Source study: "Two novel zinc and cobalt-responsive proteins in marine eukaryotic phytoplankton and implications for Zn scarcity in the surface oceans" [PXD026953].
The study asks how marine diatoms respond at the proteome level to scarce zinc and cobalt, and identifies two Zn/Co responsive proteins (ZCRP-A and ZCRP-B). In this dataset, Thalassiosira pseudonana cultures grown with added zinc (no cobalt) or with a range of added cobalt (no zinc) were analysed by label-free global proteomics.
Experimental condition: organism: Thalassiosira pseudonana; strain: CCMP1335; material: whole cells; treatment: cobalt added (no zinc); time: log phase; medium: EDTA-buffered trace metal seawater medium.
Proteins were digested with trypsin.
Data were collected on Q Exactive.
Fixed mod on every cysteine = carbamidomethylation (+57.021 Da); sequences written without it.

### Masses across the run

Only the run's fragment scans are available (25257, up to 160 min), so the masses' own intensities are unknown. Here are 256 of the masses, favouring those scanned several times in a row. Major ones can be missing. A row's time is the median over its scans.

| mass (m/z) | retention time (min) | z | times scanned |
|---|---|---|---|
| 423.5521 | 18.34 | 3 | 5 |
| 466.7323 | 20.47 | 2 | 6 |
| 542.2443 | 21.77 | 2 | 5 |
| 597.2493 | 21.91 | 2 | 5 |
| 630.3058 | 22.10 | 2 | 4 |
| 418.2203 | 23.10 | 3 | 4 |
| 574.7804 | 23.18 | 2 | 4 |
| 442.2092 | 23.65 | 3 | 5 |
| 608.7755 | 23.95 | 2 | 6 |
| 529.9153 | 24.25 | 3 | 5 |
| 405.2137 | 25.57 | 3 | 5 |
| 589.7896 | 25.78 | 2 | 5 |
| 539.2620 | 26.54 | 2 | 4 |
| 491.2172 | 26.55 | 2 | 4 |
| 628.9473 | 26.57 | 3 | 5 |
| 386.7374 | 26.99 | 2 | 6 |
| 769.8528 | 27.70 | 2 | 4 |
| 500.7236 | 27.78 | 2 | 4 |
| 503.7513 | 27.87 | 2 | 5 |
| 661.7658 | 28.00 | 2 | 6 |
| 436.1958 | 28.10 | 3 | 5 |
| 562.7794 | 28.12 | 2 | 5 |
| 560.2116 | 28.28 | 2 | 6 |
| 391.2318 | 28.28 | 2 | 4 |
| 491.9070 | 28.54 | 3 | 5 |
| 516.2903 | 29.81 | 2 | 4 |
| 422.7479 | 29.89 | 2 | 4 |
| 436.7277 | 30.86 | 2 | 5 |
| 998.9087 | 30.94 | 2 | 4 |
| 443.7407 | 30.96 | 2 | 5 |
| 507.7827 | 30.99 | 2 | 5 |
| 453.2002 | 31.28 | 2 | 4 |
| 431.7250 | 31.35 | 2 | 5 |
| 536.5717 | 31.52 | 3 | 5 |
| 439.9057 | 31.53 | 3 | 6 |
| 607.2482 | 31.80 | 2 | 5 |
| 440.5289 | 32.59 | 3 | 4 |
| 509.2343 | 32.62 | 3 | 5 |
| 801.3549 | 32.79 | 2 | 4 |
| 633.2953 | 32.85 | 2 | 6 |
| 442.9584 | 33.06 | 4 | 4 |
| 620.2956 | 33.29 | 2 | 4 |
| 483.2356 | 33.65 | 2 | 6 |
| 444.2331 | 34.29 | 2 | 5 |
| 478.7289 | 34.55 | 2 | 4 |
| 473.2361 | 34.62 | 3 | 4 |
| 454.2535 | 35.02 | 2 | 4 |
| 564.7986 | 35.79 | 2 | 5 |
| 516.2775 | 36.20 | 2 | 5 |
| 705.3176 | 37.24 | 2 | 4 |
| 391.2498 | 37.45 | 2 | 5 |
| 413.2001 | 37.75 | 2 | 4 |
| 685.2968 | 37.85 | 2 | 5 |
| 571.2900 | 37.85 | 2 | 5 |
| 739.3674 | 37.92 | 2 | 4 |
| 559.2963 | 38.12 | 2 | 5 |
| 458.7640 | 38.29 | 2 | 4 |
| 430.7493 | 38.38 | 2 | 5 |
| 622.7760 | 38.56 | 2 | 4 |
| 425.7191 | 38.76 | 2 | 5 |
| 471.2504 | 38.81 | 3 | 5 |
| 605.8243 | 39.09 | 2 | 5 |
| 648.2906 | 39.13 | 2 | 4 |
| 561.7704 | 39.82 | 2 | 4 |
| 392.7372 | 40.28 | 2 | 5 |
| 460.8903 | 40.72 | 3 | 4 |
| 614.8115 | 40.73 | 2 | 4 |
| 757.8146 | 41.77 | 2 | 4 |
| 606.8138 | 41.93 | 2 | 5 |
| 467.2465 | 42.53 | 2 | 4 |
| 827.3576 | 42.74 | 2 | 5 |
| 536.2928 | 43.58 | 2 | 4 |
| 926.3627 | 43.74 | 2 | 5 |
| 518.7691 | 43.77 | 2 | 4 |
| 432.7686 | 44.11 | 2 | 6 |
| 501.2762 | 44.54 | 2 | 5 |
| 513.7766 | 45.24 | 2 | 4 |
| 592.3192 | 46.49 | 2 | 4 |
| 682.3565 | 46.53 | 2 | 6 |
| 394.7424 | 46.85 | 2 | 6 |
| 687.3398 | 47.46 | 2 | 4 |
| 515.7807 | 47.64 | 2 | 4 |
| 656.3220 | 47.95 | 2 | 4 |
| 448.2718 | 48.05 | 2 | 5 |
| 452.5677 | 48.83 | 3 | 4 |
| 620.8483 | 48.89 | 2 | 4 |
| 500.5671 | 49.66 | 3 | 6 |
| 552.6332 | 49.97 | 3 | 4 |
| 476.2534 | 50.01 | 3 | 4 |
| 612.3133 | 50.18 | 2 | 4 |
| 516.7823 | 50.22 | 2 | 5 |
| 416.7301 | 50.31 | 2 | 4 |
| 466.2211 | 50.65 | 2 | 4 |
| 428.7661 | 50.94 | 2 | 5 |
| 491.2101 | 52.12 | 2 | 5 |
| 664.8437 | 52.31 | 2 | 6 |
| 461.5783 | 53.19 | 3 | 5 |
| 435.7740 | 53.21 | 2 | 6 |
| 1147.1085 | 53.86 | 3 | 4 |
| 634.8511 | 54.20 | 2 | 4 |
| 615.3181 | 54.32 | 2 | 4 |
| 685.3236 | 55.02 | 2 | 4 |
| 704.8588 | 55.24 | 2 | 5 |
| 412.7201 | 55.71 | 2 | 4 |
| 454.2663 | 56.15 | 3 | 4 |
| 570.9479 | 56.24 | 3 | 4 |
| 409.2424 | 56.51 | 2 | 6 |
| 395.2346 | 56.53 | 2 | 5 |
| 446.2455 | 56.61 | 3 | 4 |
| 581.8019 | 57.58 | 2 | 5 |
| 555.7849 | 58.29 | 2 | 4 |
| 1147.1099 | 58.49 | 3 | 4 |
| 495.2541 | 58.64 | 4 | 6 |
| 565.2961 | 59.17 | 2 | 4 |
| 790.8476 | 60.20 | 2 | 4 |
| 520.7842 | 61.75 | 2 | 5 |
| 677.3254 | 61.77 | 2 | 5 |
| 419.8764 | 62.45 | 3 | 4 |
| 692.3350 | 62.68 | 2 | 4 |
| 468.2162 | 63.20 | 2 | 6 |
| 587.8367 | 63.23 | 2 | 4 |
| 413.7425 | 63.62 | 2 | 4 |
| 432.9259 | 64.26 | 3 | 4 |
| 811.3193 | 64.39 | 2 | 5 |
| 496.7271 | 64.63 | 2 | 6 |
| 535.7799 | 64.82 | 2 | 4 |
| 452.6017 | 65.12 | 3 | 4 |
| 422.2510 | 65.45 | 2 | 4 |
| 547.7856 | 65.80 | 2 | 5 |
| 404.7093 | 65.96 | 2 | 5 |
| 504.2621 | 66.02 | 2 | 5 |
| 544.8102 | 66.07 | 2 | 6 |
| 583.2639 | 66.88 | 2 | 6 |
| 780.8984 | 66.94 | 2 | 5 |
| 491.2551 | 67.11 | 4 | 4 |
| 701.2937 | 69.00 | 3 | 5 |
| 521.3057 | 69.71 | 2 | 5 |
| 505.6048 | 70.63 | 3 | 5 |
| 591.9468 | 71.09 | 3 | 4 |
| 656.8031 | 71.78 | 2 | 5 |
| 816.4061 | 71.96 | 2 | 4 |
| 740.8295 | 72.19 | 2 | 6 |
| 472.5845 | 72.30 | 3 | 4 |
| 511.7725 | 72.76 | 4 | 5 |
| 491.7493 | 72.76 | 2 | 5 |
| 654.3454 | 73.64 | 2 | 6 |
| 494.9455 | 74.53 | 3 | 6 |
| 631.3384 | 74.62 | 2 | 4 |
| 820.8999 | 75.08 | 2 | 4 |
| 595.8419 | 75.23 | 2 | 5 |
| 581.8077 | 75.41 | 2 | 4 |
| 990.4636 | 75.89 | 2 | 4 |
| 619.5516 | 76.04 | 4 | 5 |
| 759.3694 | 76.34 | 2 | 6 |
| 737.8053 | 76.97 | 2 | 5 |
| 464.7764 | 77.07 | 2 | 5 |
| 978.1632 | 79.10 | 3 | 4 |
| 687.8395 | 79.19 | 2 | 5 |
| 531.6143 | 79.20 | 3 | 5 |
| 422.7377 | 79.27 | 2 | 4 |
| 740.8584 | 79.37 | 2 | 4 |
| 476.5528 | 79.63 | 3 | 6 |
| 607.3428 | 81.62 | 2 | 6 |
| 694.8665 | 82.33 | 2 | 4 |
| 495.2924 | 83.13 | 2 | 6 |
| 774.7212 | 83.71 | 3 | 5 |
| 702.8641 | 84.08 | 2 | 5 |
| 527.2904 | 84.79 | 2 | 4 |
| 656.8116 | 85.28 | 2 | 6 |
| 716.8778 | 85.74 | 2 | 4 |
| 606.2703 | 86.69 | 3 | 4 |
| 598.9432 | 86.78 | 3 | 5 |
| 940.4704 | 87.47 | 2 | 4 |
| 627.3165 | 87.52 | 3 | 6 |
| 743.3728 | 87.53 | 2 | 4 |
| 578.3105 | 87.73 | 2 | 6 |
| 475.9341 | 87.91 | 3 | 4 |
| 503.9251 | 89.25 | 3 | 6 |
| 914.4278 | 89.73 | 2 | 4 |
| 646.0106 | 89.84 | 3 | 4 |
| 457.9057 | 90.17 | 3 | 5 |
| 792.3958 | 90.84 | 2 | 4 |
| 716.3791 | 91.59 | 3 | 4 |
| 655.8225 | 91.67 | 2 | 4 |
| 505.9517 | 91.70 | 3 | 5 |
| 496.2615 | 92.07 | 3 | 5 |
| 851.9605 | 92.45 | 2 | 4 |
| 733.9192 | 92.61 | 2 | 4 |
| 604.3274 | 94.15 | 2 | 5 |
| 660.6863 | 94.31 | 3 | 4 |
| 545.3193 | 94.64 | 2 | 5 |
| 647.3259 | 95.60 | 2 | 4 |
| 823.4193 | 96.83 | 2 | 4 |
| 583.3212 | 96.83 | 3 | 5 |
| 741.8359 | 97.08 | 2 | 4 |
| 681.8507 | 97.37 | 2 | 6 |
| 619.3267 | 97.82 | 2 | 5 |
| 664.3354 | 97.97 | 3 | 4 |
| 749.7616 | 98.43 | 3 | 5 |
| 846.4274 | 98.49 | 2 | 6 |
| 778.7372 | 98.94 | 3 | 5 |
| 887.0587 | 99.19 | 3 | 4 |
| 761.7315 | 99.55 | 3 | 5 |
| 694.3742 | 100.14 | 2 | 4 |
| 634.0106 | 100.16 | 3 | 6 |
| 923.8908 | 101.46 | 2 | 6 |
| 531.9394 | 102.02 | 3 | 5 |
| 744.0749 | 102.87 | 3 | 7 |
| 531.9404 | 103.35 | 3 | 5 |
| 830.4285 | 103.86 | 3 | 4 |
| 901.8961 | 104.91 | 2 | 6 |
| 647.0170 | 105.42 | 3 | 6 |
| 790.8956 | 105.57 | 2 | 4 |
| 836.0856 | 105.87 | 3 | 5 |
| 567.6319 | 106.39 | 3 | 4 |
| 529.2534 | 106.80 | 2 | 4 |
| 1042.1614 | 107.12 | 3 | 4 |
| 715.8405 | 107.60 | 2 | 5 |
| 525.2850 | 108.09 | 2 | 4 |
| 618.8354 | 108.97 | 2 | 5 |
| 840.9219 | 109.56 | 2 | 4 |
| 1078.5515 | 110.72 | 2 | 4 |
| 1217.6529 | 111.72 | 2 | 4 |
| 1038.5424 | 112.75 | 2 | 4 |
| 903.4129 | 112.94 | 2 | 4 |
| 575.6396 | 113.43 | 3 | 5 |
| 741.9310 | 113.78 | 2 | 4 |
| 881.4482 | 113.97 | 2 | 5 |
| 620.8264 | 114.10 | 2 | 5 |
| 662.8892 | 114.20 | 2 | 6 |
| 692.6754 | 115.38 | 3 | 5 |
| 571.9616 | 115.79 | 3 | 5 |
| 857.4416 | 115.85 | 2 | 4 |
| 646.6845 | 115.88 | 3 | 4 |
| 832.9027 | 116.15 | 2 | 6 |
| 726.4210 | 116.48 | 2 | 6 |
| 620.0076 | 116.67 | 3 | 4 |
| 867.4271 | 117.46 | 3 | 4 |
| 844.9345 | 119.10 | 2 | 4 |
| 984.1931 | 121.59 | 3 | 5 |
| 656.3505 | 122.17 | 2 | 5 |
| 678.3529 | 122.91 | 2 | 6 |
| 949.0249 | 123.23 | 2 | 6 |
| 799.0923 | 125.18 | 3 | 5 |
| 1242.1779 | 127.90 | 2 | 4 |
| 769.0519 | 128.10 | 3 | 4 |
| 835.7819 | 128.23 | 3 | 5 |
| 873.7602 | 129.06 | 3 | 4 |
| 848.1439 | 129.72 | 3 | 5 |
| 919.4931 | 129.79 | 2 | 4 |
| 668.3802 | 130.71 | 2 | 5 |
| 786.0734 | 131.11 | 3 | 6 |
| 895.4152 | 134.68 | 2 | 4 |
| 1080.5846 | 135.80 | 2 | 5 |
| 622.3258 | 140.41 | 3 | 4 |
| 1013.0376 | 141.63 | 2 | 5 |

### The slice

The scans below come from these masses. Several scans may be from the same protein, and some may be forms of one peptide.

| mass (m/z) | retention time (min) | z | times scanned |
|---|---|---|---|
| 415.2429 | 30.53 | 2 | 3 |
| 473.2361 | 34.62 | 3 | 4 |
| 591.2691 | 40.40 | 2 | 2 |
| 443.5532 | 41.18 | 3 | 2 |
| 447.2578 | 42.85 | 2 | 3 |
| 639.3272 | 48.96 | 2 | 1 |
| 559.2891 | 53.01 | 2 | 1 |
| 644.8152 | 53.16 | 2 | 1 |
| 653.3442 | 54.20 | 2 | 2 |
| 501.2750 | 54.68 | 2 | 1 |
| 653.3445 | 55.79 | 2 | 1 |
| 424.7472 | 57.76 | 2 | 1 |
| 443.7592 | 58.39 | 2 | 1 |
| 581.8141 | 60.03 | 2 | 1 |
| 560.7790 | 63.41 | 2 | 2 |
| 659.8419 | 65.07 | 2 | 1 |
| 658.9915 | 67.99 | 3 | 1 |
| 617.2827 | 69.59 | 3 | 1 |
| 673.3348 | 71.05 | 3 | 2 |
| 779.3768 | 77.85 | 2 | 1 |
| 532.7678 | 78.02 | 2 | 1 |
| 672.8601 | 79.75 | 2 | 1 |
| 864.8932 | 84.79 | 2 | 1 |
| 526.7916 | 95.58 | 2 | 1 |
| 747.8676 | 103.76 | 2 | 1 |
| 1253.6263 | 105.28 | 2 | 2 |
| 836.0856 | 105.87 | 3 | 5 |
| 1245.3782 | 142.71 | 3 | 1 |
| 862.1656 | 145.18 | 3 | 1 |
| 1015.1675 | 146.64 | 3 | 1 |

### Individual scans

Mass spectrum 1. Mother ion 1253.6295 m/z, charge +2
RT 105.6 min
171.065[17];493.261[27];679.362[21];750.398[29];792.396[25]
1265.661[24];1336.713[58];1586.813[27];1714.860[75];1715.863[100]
Peak assignments: y5 493.261; y7 +SV 679.362; y8 +A 750.398; y13 1265.661; y14 +A 1336.713; y16 +SY 1586.813; y18 +GA 1714.860; b8 792.396; y18 M+1 1715.863
Likeliest peptide: AGLSSYNVGASYATGPLFASVTSASK
Est. probability: 90%

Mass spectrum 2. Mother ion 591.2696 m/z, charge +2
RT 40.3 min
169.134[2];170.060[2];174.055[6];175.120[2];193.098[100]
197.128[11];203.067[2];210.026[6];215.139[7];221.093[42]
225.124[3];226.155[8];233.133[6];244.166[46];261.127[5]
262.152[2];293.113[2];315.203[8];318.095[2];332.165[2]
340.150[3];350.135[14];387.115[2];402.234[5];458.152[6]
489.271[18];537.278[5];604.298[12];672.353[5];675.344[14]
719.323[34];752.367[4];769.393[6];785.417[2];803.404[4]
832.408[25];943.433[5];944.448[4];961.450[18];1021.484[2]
Peak assignments: y2 +PK 244.166; y3 +A 315.203; y4 +S 402.234; y5 +S 489.271; y6 +D 604.298; y7 +D 719.323; y8 +I 832.408; y9 +E 961.450; b2 +GY 221.093; b3 +E 350.135; y2-18 226.155; y9-18 943.433; a2 193.098; DS internal 203.067; YE internal 293.113; DDS internal 318.095
Likeliest peptide: GYEIDDSSAPK
Est. probability: 99%

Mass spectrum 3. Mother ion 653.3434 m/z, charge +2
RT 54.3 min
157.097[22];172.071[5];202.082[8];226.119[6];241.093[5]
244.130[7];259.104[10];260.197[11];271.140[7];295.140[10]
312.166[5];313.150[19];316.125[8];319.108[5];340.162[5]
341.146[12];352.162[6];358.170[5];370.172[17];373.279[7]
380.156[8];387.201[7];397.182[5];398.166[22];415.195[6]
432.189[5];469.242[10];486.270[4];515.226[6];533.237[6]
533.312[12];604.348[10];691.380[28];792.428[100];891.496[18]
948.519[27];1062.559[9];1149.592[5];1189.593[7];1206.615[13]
Peak assignments: y2 +IK 260.197; y3 +L 373.279; y4 +C 533.312; y5 +A 604.348; y6 +S 691.380; y7 +T 792.428; y8 +V 891.496; y9 +G 948.519; y10 +N 1062.559; y11 +S 1149.592; y12 +G 1206.615; b2 +VG 157.097; b3 +S 244.130; b4 +N 358.170; b5 +G 415.195; y12-17 1189.593; b3-18 226.119; b4-18 340.162; b4-17 341.146; b5-18 397.182; b5-17 398.166; a5 387.201; NG internal 172.071; SN internal 202.082; GSN-18 internal 241.093; GSN internal 259.104; NGV internal 271.140; GSNG internal 316.125; SAC internal 319.108; SACL internal 432.189
Likeliest peptide: VGSNGVTSACLIK
Est. probability: 99%

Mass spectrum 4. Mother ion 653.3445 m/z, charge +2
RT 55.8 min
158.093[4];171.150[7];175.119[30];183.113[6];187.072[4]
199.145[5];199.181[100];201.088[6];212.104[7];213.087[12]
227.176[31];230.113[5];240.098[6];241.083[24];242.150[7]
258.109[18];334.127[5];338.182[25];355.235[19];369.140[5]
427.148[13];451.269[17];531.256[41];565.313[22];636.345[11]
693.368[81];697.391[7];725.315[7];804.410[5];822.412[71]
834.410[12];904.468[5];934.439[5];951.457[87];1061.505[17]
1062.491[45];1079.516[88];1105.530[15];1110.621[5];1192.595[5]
Peak assignments: y1 +R 175.119; y2 +Y 338.182; y3 +L 451.269; y4 +N 565.313; y5 +A 636.345; y6 +G 693.368; y7 +E 822.412; y8 +E 951.457; y9 +Q 1079.516; y10 +I 1192.595; b2 +LI 227.176; b3 +Q 355.235; y1-17 158.093; y7-18 804.410; y8-17 934.439; y9-18 1061.505; y9-17 1062.491; y9-18(2+) 531.256; a2 199.181; EG internal 187.072; QE-28 internal 230.113; QE-18 internal 240.098; IQ internal 242.150; QE internal 258.109
Likeliest peptide: LIQEEGANLYR
Est. probability: 99%

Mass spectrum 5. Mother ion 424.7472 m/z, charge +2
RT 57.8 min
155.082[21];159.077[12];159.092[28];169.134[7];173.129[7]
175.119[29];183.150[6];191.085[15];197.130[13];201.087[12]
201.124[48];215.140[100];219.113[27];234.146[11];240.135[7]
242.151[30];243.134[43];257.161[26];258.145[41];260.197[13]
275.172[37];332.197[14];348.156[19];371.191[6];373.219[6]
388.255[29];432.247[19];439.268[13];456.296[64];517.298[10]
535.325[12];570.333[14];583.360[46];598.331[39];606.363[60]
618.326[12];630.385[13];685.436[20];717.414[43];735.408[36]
Peak assignments: y2 +QK 275.172; y3 +L 388.255; y4 +F 535.325; y5 +A 606.363; y6 +E 735.408; b2 +LE 243.134; y2-18 257.161; y2-17 258.145; a2 215.140; AFL internal 332.197; EAF internal 348.156
Likeliest peptide: LEAFLQK
Est. probability: 99%

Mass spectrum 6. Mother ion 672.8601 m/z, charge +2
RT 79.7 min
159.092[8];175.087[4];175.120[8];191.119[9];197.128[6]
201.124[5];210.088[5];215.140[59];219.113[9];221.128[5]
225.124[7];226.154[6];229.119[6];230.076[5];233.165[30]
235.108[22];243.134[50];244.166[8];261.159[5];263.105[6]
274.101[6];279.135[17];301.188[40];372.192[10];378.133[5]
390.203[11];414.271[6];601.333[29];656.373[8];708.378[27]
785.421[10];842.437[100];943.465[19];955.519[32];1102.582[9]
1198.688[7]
Peak assignments: y2 +PK 244.166; y3 +G 301.188; y4 +I 414.271; y6 +NQ 656.373; y7 +E 785.421; y8 +G 842.437; y9 +L 955.519; y10 +F 1102.582; b2 +EL 243.134; b3 +F 390.203; y2-18 226.154; b2-18 225.124; b3-18 372.192; a2 215.140; LF-28 internal 233.165; LF internal 261.159
Likeliest peptide: ELFLGENQIGPK
Est. probability: 99%

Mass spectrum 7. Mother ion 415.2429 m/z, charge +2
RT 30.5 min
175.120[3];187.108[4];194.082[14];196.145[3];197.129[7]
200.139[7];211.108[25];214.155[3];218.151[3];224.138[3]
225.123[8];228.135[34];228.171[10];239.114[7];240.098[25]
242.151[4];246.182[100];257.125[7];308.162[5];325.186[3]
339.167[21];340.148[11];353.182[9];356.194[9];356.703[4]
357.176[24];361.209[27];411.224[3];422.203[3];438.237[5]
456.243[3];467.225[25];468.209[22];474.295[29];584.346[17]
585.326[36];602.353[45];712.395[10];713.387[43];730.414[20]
Peak assignments: y2 +VK 246.182; y3 +D 361.209; y4 +L 474.295; y5 +Q 602.353; y6 +Q 730.414; b2 +VQ 228.135; b3 +Q 356.194; y2-18 228.171; y5-18 584.346; y5-17 585.326; y6-18 712.395; y6-17 713.387; y6-18(2+) 356.703; b2-17 211.108; b3-17 339.167; a2 200.139; QL-28 internal 214.155; QL internal 242.151; QQ internal 257.125; QLD internal 357.176; QLDV internal 456.243
Likeliest peptide: VQQLDVK
Est. probability: 99%

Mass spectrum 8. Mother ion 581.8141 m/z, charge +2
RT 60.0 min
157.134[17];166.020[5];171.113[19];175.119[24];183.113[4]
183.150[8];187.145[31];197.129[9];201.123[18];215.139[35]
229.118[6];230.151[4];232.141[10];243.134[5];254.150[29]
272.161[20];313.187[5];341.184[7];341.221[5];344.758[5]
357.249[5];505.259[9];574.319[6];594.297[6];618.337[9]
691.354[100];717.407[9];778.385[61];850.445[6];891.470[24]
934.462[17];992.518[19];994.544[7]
Peak assignments: y1 +R 175.119; y2 +G 232.141; y5 +YQA 594.297; y6 +P 691.354; y7 +S 778.385; y8 +L 891.470; y9 +T 992.518; b2 +GI 171.113; b3 +T 272.161; b3-18 254.150; LS-18 internal 183.113; IT-28 internal 187.145; IT-18 internal 197.129; LS internal 201.123; IT internal 215.139
Likeliest peptide: GITLSPYQAGR
Est. probability: 99%

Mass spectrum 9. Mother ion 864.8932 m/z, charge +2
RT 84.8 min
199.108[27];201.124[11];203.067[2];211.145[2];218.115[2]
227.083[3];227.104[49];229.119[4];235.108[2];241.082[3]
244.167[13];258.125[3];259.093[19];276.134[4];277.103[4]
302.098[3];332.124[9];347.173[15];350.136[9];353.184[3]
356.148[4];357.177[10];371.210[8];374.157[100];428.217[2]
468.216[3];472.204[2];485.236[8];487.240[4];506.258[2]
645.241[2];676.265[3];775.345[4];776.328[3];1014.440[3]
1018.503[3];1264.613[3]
Peak assignments: y2 +EE 277.103; y3 +P 374.157; y4 +I 487.240; b2 +DI 229.119; b3 +Q 357.177; b4 +A 428.217; b5 +G 485.236; b10 1014.440; y2-18 259.093; y3-18 356.148; a2 201.124; PE-28 internal 199.108; IP internal 211.145; PE internal 227.104; DGE internal 302.098
Likeliest peptide: DIQAGIDDGEVEIPEE
Est. probability: 99%

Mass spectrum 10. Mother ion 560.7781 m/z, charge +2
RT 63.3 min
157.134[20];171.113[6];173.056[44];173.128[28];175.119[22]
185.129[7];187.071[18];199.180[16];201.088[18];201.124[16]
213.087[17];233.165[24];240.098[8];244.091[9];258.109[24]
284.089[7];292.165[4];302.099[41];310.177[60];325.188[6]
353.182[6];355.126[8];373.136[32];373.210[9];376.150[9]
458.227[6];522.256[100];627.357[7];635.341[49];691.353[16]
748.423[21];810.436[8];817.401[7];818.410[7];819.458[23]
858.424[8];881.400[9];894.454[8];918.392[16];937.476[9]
Peak assignments: y2 +YK 310.177; y4 +PD 522.256; y5 +L 635.341; y6 +I 748.423; y7 +A 819.458; b2 +DG 173.056; b3 +E 302.099; b4 +A 373.136; y2-18 292.165; b3-18 284.089; b4-18 355.126; AI-28 internal 157.134; AI internal 185.129; GE internal 187.071; EA internal 201.088; PD internal 213.087; GEA-18 internal 240.098; GEA internal 258.109; PDY internal 376.150
Likeliest peptide: DGEAILPDYK
Est. probability: 99%

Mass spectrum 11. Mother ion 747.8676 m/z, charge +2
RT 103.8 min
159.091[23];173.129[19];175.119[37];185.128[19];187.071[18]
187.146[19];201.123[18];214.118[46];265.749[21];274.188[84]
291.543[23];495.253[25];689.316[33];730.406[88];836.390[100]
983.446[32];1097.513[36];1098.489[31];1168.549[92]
Peak assignments: y1 +R 175.119; y2 +V 274.188; y6 689.316; y7 +F 836.390; y8 +F 983.446; y9 +N 1097.513; y10 +A 1168.549; b3 +GGV 214.118; b6-17 495.253; IA internal 185.128; DA internal 187.071
Likeliest peptide: GGVIANFFNDADVR
Est. probability: 99%

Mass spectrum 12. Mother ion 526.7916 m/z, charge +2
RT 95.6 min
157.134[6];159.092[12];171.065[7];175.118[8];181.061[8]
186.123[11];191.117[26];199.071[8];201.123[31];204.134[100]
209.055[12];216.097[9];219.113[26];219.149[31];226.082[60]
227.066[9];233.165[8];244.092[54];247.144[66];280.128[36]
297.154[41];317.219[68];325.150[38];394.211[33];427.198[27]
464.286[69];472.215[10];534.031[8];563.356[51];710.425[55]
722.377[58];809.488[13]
Peak assignments: y2 +GK 204.134; y3 +I 317.219; y4 +F 464.286; y5 +V 563.356; y6 +F 710.425; y7 +V 809.488; b2 +EN 244.092; y2-18 186.123; b2-18 226.082; b2-17 227.066; b3-18 325.150; b4-18 472.215; a2 216.097; VF-28 internal 219.149; VF internal 247.144; FVF internal 394.211
Likeliest peptide: ENVFVFIGK
Est. probability: 99%

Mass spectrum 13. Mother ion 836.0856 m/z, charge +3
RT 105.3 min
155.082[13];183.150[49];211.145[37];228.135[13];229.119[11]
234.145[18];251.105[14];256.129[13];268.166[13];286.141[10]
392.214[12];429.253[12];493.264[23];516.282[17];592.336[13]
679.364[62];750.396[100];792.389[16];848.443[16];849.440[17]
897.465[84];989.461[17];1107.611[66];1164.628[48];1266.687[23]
Same neutral mass as scan 1, at another charge and at about the same time. The peaks in common include scan 1's b8, y5, y7 and y8.
Peak assignments: y2 +SK 234.145; y4 +SA 392.214; y5 +T 493.264; y6 +V 592.336; y7 +S 679.364; y8 +A 750.396; y9 +F 897.465; y11 +PL 1107.611; y12 +G 1164.628; b8 792.389; b11-18 989.461; GP internal 155.082; PL-28 internal 183.150; PL internal 211.145; VGA internal 228.135; SY internal 251.105; TGP internal 256.129; GPL internal 268.166; PLFA internal 429.253; PLFAS internal 516.282
Likeliest peptide: AGLSSYNVGASYATGPLFASVTSASK
Est. probability: 90%

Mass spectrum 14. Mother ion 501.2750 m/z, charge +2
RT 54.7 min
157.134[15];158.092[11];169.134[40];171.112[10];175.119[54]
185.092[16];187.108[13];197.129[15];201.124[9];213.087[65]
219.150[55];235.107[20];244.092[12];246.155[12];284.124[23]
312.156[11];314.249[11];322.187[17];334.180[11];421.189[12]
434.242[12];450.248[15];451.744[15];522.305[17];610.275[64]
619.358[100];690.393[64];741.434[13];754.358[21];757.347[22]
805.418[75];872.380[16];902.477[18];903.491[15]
Peak assignments: y1 +R 175.119; y4 +ALY 522.305; y5 +P 619.358; y6 +A 690.393; y7 +D 805.418; y8 +P 902.477; y8(2+) 451.744; b2 +VP 197.129; b3 +D 312.156; y1-17 158.092; y3-17 434.242; a2 169.134; PD-28 internal 185.092; PD internal 213.087; PDA internal 284.124
Likeliest peptide: VPDAPALYR
Est. probability: 99%

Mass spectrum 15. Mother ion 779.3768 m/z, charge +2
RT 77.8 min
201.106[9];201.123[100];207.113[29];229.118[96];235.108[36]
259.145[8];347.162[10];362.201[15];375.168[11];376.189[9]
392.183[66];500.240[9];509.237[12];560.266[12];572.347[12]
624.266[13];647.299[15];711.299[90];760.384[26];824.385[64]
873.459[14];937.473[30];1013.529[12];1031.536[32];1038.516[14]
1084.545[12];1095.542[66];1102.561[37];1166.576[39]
Peak assignments: y3 +SQK 362.201; y4 +M(ox) 509.237; y5 +D 624.266; y6 +S 711.299; y7 +L 824.385; y8 +L 937.473; y9 +T 1038.516; y10 +G 1095.542; y11 +A 1166.576; b2 +DL 229.118; b3 +Y 392.183; y5-64 560.266; y6-64 647.299; y7-64 760.384; y10-64 1031.536; a2 201.123; YA-28 internal 207.113; YA internal 235.108
Likeliest peptide: DLYAGTLLSDM(ox)SQK
Est. probability: 99%

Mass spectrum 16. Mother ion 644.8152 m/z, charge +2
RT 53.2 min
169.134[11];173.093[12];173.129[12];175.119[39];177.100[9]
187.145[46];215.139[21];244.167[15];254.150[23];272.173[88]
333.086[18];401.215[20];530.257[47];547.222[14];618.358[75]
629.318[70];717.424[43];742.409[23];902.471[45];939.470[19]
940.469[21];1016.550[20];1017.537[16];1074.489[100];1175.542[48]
Peak assignments: y1 +R 175.119; y2 +P 272.173; y3 +E 401.215; y4 +E 530.257; y6 +LV 742.409; y9 +GDC 1074.489; y10 +T 1175.542; b2 +IT 215.139; b5 +GDC 547.222; b3-18 254.150; a2 187.145; a3 244.167; GDC internal 333.086
Likeliest peptide: ITGDCLVEEPR
Est. probability: 99%

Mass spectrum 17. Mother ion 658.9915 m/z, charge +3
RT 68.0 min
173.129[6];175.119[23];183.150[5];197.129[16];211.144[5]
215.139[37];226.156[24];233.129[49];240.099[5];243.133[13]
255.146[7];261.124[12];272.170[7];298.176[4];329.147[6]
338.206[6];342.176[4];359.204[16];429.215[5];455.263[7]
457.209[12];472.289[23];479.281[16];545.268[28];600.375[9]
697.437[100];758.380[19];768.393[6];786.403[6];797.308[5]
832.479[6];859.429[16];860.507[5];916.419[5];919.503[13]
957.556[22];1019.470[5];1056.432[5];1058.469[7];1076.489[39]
Peak assignments: y1 +R 175.119; y2 +P 272.170; y3 +S 359.204; y5 +GE 545.268; y7 +VN 758.380; y8 +T 859.429; y9 +C 1019.470; y10 +G 1076.489; b2 +EI 243.133; b8 786.403; y2-17 255.146; y3-17 342.176; y10-18 1058.469; b3-18 338.206; b8-18 768.393; a2 215.139
Likeliest peptide: EILGTANSIGCTVNGESPR
Est. probability: 99%

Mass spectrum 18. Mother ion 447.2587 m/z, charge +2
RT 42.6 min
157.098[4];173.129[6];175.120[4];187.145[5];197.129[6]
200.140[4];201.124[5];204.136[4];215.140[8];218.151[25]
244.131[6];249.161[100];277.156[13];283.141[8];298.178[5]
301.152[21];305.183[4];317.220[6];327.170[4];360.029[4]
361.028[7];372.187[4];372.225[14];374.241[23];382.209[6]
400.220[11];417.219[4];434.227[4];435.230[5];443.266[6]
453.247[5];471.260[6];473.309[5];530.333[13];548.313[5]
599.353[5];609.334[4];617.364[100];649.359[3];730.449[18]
Peak assignments: y2 +AK 218.151; y3 +V 317.220; y4 +G 374.241; y5 +V 473.309; y6 +G 530.333; y7 +S 617.364; y8 +L 730.449; b2 +YL 277.156; y2-18 200.140; y2-17 201.124; y7-18 599.353; a2 249.161; GV internal 157.098; SGV internal 244.131; SGVG internal 301.152
Likeliest peptide: YLSGVGVAK
Est. probability: 99%

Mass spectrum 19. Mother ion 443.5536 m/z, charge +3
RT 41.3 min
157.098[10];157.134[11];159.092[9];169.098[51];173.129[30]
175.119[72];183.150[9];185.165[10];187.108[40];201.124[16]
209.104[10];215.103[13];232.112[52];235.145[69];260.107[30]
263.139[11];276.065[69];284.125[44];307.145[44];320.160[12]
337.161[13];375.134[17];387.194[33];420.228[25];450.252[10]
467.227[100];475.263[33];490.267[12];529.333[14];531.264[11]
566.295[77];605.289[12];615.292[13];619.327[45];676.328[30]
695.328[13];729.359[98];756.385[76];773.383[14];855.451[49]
Peak assignments: y2 +CK 307.145; y3 +L 420.228; y5 +AQ 619.327; y6 +H 756.385; y7 +V 855.451; y10(2+) +DCV 615.292; b2 +VD 215.103; b3 +C 375.134; y4-17 531.264; a2 187.108; HAQ internal 337.161
Likeliest peptide: VDCVVHAQLCK
Est. probability: 99%

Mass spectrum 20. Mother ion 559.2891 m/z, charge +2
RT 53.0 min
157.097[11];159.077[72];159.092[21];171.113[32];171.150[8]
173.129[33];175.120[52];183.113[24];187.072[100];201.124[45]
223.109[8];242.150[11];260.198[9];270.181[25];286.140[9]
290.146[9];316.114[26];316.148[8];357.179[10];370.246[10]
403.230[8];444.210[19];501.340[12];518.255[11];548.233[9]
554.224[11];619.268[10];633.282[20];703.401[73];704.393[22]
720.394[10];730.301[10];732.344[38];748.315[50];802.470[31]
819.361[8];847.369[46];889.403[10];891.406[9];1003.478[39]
Peak assignments: y2 +LK 260.198; y4 +IQ 501.340; y6 +SD 703.401; y7 +V 802.470; b2 +GE 187.072; b3 +E 316.114; y3-18 370.246; a2 159.077; DIQ internal 357.179; SDIQ internal 444.210
Likeliest peptide: GEEVSDIQLK
Est. probability: 99%

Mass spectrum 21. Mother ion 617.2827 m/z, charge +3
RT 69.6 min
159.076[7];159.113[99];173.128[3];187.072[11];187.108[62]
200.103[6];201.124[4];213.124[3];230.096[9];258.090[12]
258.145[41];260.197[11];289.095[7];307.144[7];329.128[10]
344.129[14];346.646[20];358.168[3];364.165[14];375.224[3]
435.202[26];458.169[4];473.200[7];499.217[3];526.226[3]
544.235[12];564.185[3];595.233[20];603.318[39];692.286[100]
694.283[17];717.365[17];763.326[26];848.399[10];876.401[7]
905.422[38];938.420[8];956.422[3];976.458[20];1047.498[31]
Peak assignments: y2 +CK 307.144; y3 +G 364.165; y4 +A 435.202; y5 +C 595.233; y6 +P 692.286; y6(2+) 346.646; y7 +A 763.326; y8 +L 876.401; b2 +AD 187.072; b6 544.235; b6-18 526.226; a2 159.076; CAG internal 289.095; APC internal 329.128
Likeliest peptide: ADGSNVLETSLAPCAGCK
Est. probability: 99%

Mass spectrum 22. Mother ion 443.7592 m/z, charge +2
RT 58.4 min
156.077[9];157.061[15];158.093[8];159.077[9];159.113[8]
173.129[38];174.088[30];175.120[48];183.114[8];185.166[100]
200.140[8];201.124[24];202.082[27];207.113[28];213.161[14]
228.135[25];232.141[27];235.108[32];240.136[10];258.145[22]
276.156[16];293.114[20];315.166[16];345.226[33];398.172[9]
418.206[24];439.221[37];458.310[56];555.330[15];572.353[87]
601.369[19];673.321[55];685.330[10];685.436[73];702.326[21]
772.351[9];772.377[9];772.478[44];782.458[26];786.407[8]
Peak assignments: y1 +R 175.120; y2 +G 232.141; y3 +I 345.226; y4 +L 458.310; y5 +N 572.353; y6 +L 685.436; y7 +S 772.478; b2 +NS 202.082; b3 +L 315.166; y1-17 158.093; y5-17 555.330; a2 174.088; SL-28 internal 173.129; SL-18 internal 183.114; LN-28 internal 200.140; SL internal 201.124; LN internal 228.135
Likeliest peptide: NSLNLIGR
Est. probability: 99%

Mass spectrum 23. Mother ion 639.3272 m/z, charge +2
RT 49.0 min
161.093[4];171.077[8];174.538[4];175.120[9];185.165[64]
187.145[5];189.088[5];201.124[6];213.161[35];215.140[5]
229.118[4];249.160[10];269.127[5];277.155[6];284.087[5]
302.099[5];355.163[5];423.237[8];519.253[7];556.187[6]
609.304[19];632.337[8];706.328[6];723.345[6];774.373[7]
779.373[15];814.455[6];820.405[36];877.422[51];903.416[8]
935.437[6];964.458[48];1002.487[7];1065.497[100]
Peak assignments: y1 +R 175.120; y3 +FT 423.237; y5 +GE 609.304; y6 +N 723.345; y7 +P 820.405; y8 +G 877.422; y9 +S 964.458; y10 +T 1065.497; b2 +VL 213.161; b10 1002.487; y6-17 706.328; a2 185.165; TS-28 internal 161.093; TS-18 internal 171.077; LT-28 internal 187.145; TS internal 189.088; LT internal 215.140; GPN internal 269.127
Likeliest peptide: VLTSGPNGEFTR
Est. probability: 99%

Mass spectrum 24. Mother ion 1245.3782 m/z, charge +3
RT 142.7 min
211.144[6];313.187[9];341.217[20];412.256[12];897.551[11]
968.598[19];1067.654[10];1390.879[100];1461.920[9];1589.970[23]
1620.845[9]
Peak assignments: y9 897.551; y10 +A 968.598; y11 +V 1067.654; y14 +PLL 1390.879; y15 +A 1461.920; y17 +GA 1589.970; b4 341.217; b5 +A 412.256; PL internal 211.144; ALGA internal 313.187
Likeliest peptide: AVVAAPSTPVEKDPNAGTVGVALGAAPLLVAPLVALSAAR
Est. probability: 60%

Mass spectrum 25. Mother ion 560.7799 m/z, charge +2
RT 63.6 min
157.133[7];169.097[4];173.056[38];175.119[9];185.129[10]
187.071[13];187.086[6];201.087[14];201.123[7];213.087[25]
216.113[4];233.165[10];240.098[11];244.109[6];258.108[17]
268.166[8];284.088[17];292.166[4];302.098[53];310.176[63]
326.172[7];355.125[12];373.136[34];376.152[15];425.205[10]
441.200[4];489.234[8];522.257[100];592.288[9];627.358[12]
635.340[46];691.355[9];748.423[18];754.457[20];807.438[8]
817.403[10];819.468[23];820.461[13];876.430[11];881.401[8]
The same precursor as scan 10 and at about the same time. The peaks in common include scan 10's b2, b3, b4, y2, y4, y5, y6 and y7.
Peak assignments: y2 +YK 310.176; y3 +D 425.205; y4 +P 522.257; y5 +L 635.340; y6 +I 748.423; y7 +A 819.468; b2 +DG 173.056; b3 +E 302.098; b4 +A 373.136; y2-18 292.166; b3-18 284.088; b4-18 355.125; AI-28 internal 157.133; AI internal 185.129; GE internal 187.071; EA internal 201.087; PD internal 213.087; GEA-18 internal 240.098; GEA internal 258.108; LPD internal 326.172; PDY internal 376.152; LPDY internal 489.234
Likeliest peptide: DGEAILPDYK
Est. probability: 99%

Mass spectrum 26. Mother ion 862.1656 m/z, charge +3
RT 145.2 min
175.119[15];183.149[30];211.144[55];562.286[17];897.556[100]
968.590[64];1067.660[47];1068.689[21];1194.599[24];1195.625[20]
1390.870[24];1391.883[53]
Peak assignments: y1 +R 175.119; y9 897.556; y10 +A 968.590; y11 +V 1067.660; y14 +PLL 1390.870; b14 1194.599; PL-28 internal 183.149; PL internal 211.144
Likeliest peptide: DPNAGTVGVALGAAPLLVAPLVALSAAR
Est. probability: 60%

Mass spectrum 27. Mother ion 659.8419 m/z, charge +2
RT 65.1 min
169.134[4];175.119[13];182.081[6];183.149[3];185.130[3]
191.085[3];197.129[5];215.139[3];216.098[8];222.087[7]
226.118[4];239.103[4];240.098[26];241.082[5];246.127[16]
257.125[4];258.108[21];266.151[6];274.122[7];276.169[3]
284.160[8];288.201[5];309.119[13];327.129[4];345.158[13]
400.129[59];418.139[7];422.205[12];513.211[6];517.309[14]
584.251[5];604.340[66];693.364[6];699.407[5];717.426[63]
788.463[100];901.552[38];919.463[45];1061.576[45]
Peak assignments: y1 +R 175.119; y2 +L 288.201; y4 +TQ 517.309; y5 +S 604.340; y6 +L 717.426; y7 +A 788.463; y8 +L 901.552; y9 +C 1061.576; b2 +EQ 258.108; b3 +C 418.139; b2-18 240.098; b2-17 241.082; b3-18 400.129; b4-18 513.211; b5-18 584.251; LA internal 185.130; CL-28 internal 246.127; CL internal 274.122; CLA internal 345.158
Likeliest peptide: EQCLALSTQLR
Est. probability: 99%

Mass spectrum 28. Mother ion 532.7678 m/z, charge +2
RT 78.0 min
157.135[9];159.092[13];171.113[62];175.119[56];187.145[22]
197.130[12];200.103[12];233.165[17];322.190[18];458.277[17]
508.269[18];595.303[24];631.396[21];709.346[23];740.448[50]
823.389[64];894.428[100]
Peak assignments: y1 +R 175.119; y2 +F 322.190; y3 +W 508.269; y4 +S 595.303; y5 +N 709.346; y6 +N 823.389; y7 +A 894.428; b2 +GL 171.113; W immonium 159.092
Likeliest peptide: GLANNSWFR
Est. probability: 99%

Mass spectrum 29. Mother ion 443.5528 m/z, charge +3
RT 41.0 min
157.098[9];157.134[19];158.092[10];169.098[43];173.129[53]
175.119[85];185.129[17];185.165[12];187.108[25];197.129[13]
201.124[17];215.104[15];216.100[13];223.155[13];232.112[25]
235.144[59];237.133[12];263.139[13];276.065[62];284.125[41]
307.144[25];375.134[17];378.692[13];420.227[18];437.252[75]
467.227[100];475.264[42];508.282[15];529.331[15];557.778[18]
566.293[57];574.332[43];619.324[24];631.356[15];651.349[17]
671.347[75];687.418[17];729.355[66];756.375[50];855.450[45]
Same precursor as scan 19 and at about the same time. Recurring here: that scan's b2, b3, y2, y3, y5, y6 and y7.
Peak assignments: y2 +CK 307.144; y3 +L 420.227; y5 +AQ 619.324; y6 +H 756.375; y6(2+) 378.692; y7 +V 855.450; y9(2+) +CV 557.778; b2 +VD 215.104; b3 +C 375.134; a2 187.108
Likeliest peptide: VDCVVHAQLCK
Est. probability: 99%

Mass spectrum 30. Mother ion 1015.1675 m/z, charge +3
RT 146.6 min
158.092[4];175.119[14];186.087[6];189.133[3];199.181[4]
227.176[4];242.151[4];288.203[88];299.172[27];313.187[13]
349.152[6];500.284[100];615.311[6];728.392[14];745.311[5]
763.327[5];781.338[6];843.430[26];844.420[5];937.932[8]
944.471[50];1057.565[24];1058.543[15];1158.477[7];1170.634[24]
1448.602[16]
Peak assignments: y1 +R 175.119; y2 +I 288.203; y4 +PD 500.284; y5 +D 615.311; y6 +I 728.392; y7 +D 843.430; y8 +T 944.471; y9 +I 1057.565; y10 +L 1170.634; b2 +NA 186.087; b3 +L 299.172; b7 763.327; b13 1448.602; b7-18 745.311; a2 158.092; IL-28 internal 199.181; IL internal 227.176; QI internal 242.151; LQA internal 313.187; GYQ internal 349.152
Likeliest peptide: NALSETM(ox)SSYGYQILQALITDIDPDIR
Est. probability: 99%

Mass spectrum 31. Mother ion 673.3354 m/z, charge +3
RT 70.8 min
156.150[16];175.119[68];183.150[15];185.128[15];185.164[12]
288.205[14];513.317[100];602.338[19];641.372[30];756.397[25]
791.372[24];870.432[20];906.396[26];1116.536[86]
Peak assignments: y1 +R 175.119; y2 +I 288.205; y4 +PQ 513.317; y5 +Q 641.372; y6 +D 756.397; y7 +N 870.432; IA internal 185.128
Likeliest peptide: TAM(ox)VTSIALDENDQPQIR
Est. probability: 90%

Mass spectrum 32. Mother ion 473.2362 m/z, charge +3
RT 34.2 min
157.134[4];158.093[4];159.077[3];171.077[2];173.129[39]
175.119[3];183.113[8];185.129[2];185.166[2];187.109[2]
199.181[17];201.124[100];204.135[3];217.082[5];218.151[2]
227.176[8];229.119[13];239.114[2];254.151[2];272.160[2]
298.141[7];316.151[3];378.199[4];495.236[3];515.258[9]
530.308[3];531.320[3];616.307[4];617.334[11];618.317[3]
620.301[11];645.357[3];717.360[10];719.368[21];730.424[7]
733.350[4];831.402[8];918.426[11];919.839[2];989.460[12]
Peak assignments: y2 +GK 204.135; y4 +SS 378.199; y5 +H 515.258; y6 +T 616.307; y7 +T 717.360; y8 +N 831.402; y9 +S 918.426; y10 +A 989.460; y10(2+) 495.236; b2 +DL 229.119; b3 +S 316.151; y2-17 187.109; b3-18 298.141; a2 201.124; LA-28 internal 157.134; AS internal 159.077; LA internal 185.129; TH internal 239.114; SLA-18 internal 254.151; SLA internal 272.160
Likeliest peptide: DLSLASNTTHSSGK
Est. probability: 99%

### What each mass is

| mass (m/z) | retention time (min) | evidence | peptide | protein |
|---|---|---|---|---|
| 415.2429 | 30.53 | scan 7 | VQQLDVK | Band 7 domain-containing protein (B8BTC7) |
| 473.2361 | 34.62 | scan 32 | DLSLASNTTHSSGK | Uncharacterized protein (B8BQH4) |
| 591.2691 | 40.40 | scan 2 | GYEIDDSSAPK | Uncharacterized protein (B8CB74) |
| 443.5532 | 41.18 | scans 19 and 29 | VDCVVHAQLCK | Thioredoxin domain-containing protein (B8CGA5) |
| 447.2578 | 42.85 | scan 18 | YLSGVGVAK | Band 7 domain-containing protein (B8BTC7) |
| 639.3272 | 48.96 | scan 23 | VLTSGPNGEFTR | Uncharacterized protein (B8CFB2) |
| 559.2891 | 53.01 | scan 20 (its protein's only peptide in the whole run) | GEEVSDIQLK | tRNA (guanine(10)-N(2))-methyltransferase (B8C0I8) (rests on one peptide) |
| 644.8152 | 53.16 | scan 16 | ITGDCLVEEPR | Methyltransferase FkbM domain-containing protein (B5YLI0) |
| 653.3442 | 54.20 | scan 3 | VGSNGVTSACLIK | Uncharacterized protein (B8BQH4) |
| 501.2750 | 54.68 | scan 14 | VPDAPALYR | Methyltransferase FkbM domain-containing protein (B5YLI0) |
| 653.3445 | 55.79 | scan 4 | LIQEEGANLYR | CobW C-terminal domain-containing protein (B8BW41) |
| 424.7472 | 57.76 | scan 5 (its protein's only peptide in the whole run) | LEAFLQK | ABC transporter domain-containing protein (A0AAD3H7I1) (rests on one peptide) |
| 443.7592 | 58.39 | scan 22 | NSLNLIGR | Carboxypeptidase (B8C6S0) |
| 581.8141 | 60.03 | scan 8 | GITLSPYQAGR | Methyltransferase type 11 domain-containing protein (B8C7V7) |
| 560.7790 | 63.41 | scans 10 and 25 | DGEAILPDYK | Thioredoxin domain-containing protein (B8CGA5) |
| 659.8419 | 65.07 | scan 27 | EQCLALSTQLR | psaD |
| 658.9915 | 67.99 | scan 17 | EILGTANSIGCTVNGESPR | RL12 |
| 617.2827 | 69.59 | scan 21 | ADGSNVLETSLAPCAGCK | Uncharacterized protein (B8BQH4) |
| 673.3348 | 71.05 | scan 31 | TAM(ox)VTSIALDENDQPQIR | Thioredoxin domain-containing protein (B8CGA5) |
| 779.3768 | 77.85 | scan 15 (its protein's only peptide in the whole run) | DLYAGTLLSDM(ox)SQK | Translocation protein SEC62 (B8C1X7) (rests on one peptide) |
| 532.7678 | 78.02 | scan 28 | GLANNSWFR | SUOX |
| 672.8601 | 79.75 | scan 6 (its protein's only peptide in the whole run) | ELFLGENQIGPK | Uncharacterized protein (B8CBZ5) (rests on one peptide) |
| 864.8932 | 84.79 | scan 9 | DIQAGIDDGEVEIPEE | RL12 |
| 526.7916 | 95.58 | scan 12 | ENVFVFIGK | CobW C-terminal domain-containing protein (B8BW41) |
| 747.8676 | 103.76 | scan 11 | GGVIANFFNDADVR | Carboxypeptidase (B8C6S0) |
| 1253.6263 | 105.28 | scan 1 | AGLSSYNVGASYATGPLFASVTSASK | Uncharacterized protein (B8BQH4) |
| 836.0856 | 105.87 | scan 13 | AGLSSYNVGASYATGPLFASVTSASK | Uncharacterized protein (B8BQH4) |
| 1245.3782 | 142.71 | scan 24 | AVVAAPSTPVEKDPNAGTVGVALGAAPLLVAPLVALSAAR (uncertain) | Uncharacterized protein (B8CB74), if the peptide is right |
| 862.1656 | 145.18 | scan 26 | DPNAGTVGVALGAAPLLVAPLVALSAAR (uncertain) | Uncharacterized protein (B8CB74), if the peptide is right |
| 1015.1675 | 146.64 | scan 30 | NALSETM(ox)SSYGYQILQALITDIDPDIR | Band 7 domain-containing protein (B8BTC7) |

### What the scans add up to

- Scans 1, 3, 13, 21 and 32: 4 peptides of Uncharacterized protein (THAPSDRAFT_25918, B8BQH4, Thalassiosira pseudonana). These scans cover residues 71-88, 149-174, 189-202 and 226-238 of its 268 residues.
- Scans 4 and 12: 2 peptides of CobW C-terminal domain-containing protein (THAPSDRAFT_3054, B8BW41, Thalassiosira pseudonana). These scans cover residues 256-266 and 307-315 of its 391 residues.
- Scans 7, 18 and 30: 3 peptides of Band 7 domain-containing protein (THAPSDRAFT_268160, B8BTC7, Thalassiosira pseudonana). These scans cover residues 49-55, 128-154 and 195-203 of its 283 residues.
- Scans 9 and 17: 2 peptides of RL12, ribosomal protein 11 60S large ribosomal subunit (RL12, B8BTS3, Thalassiosira pseudonana). These scans cover residues 130-164 of its 164 residues.
- Scans 10, 19, 25, 29 and 31: 3 peptides of Thioredoxin domain-containing protein (THAPSDRAFT_43120, B8CGA5, Thalassiosira pseudonana). These scans cover residues 58-75, 208-218 and 233-242 of its 492 residues.
- Scans 11 and 22: 2 peptides of Carboxypeptidase (THAPSDRAFT_41521, B8C6S0, Thalassiosira pseudonana). These scans cover residues 308-321 and 441-448 of its 542 residues.
- Scans 14 and 16: 2 peptides of Methyltransferase FkbM domain-containing protein (THAPS_10788, B5YLI0, Thalassiosira pseudonana). These scans cover residues 453-472 of its 501 residues.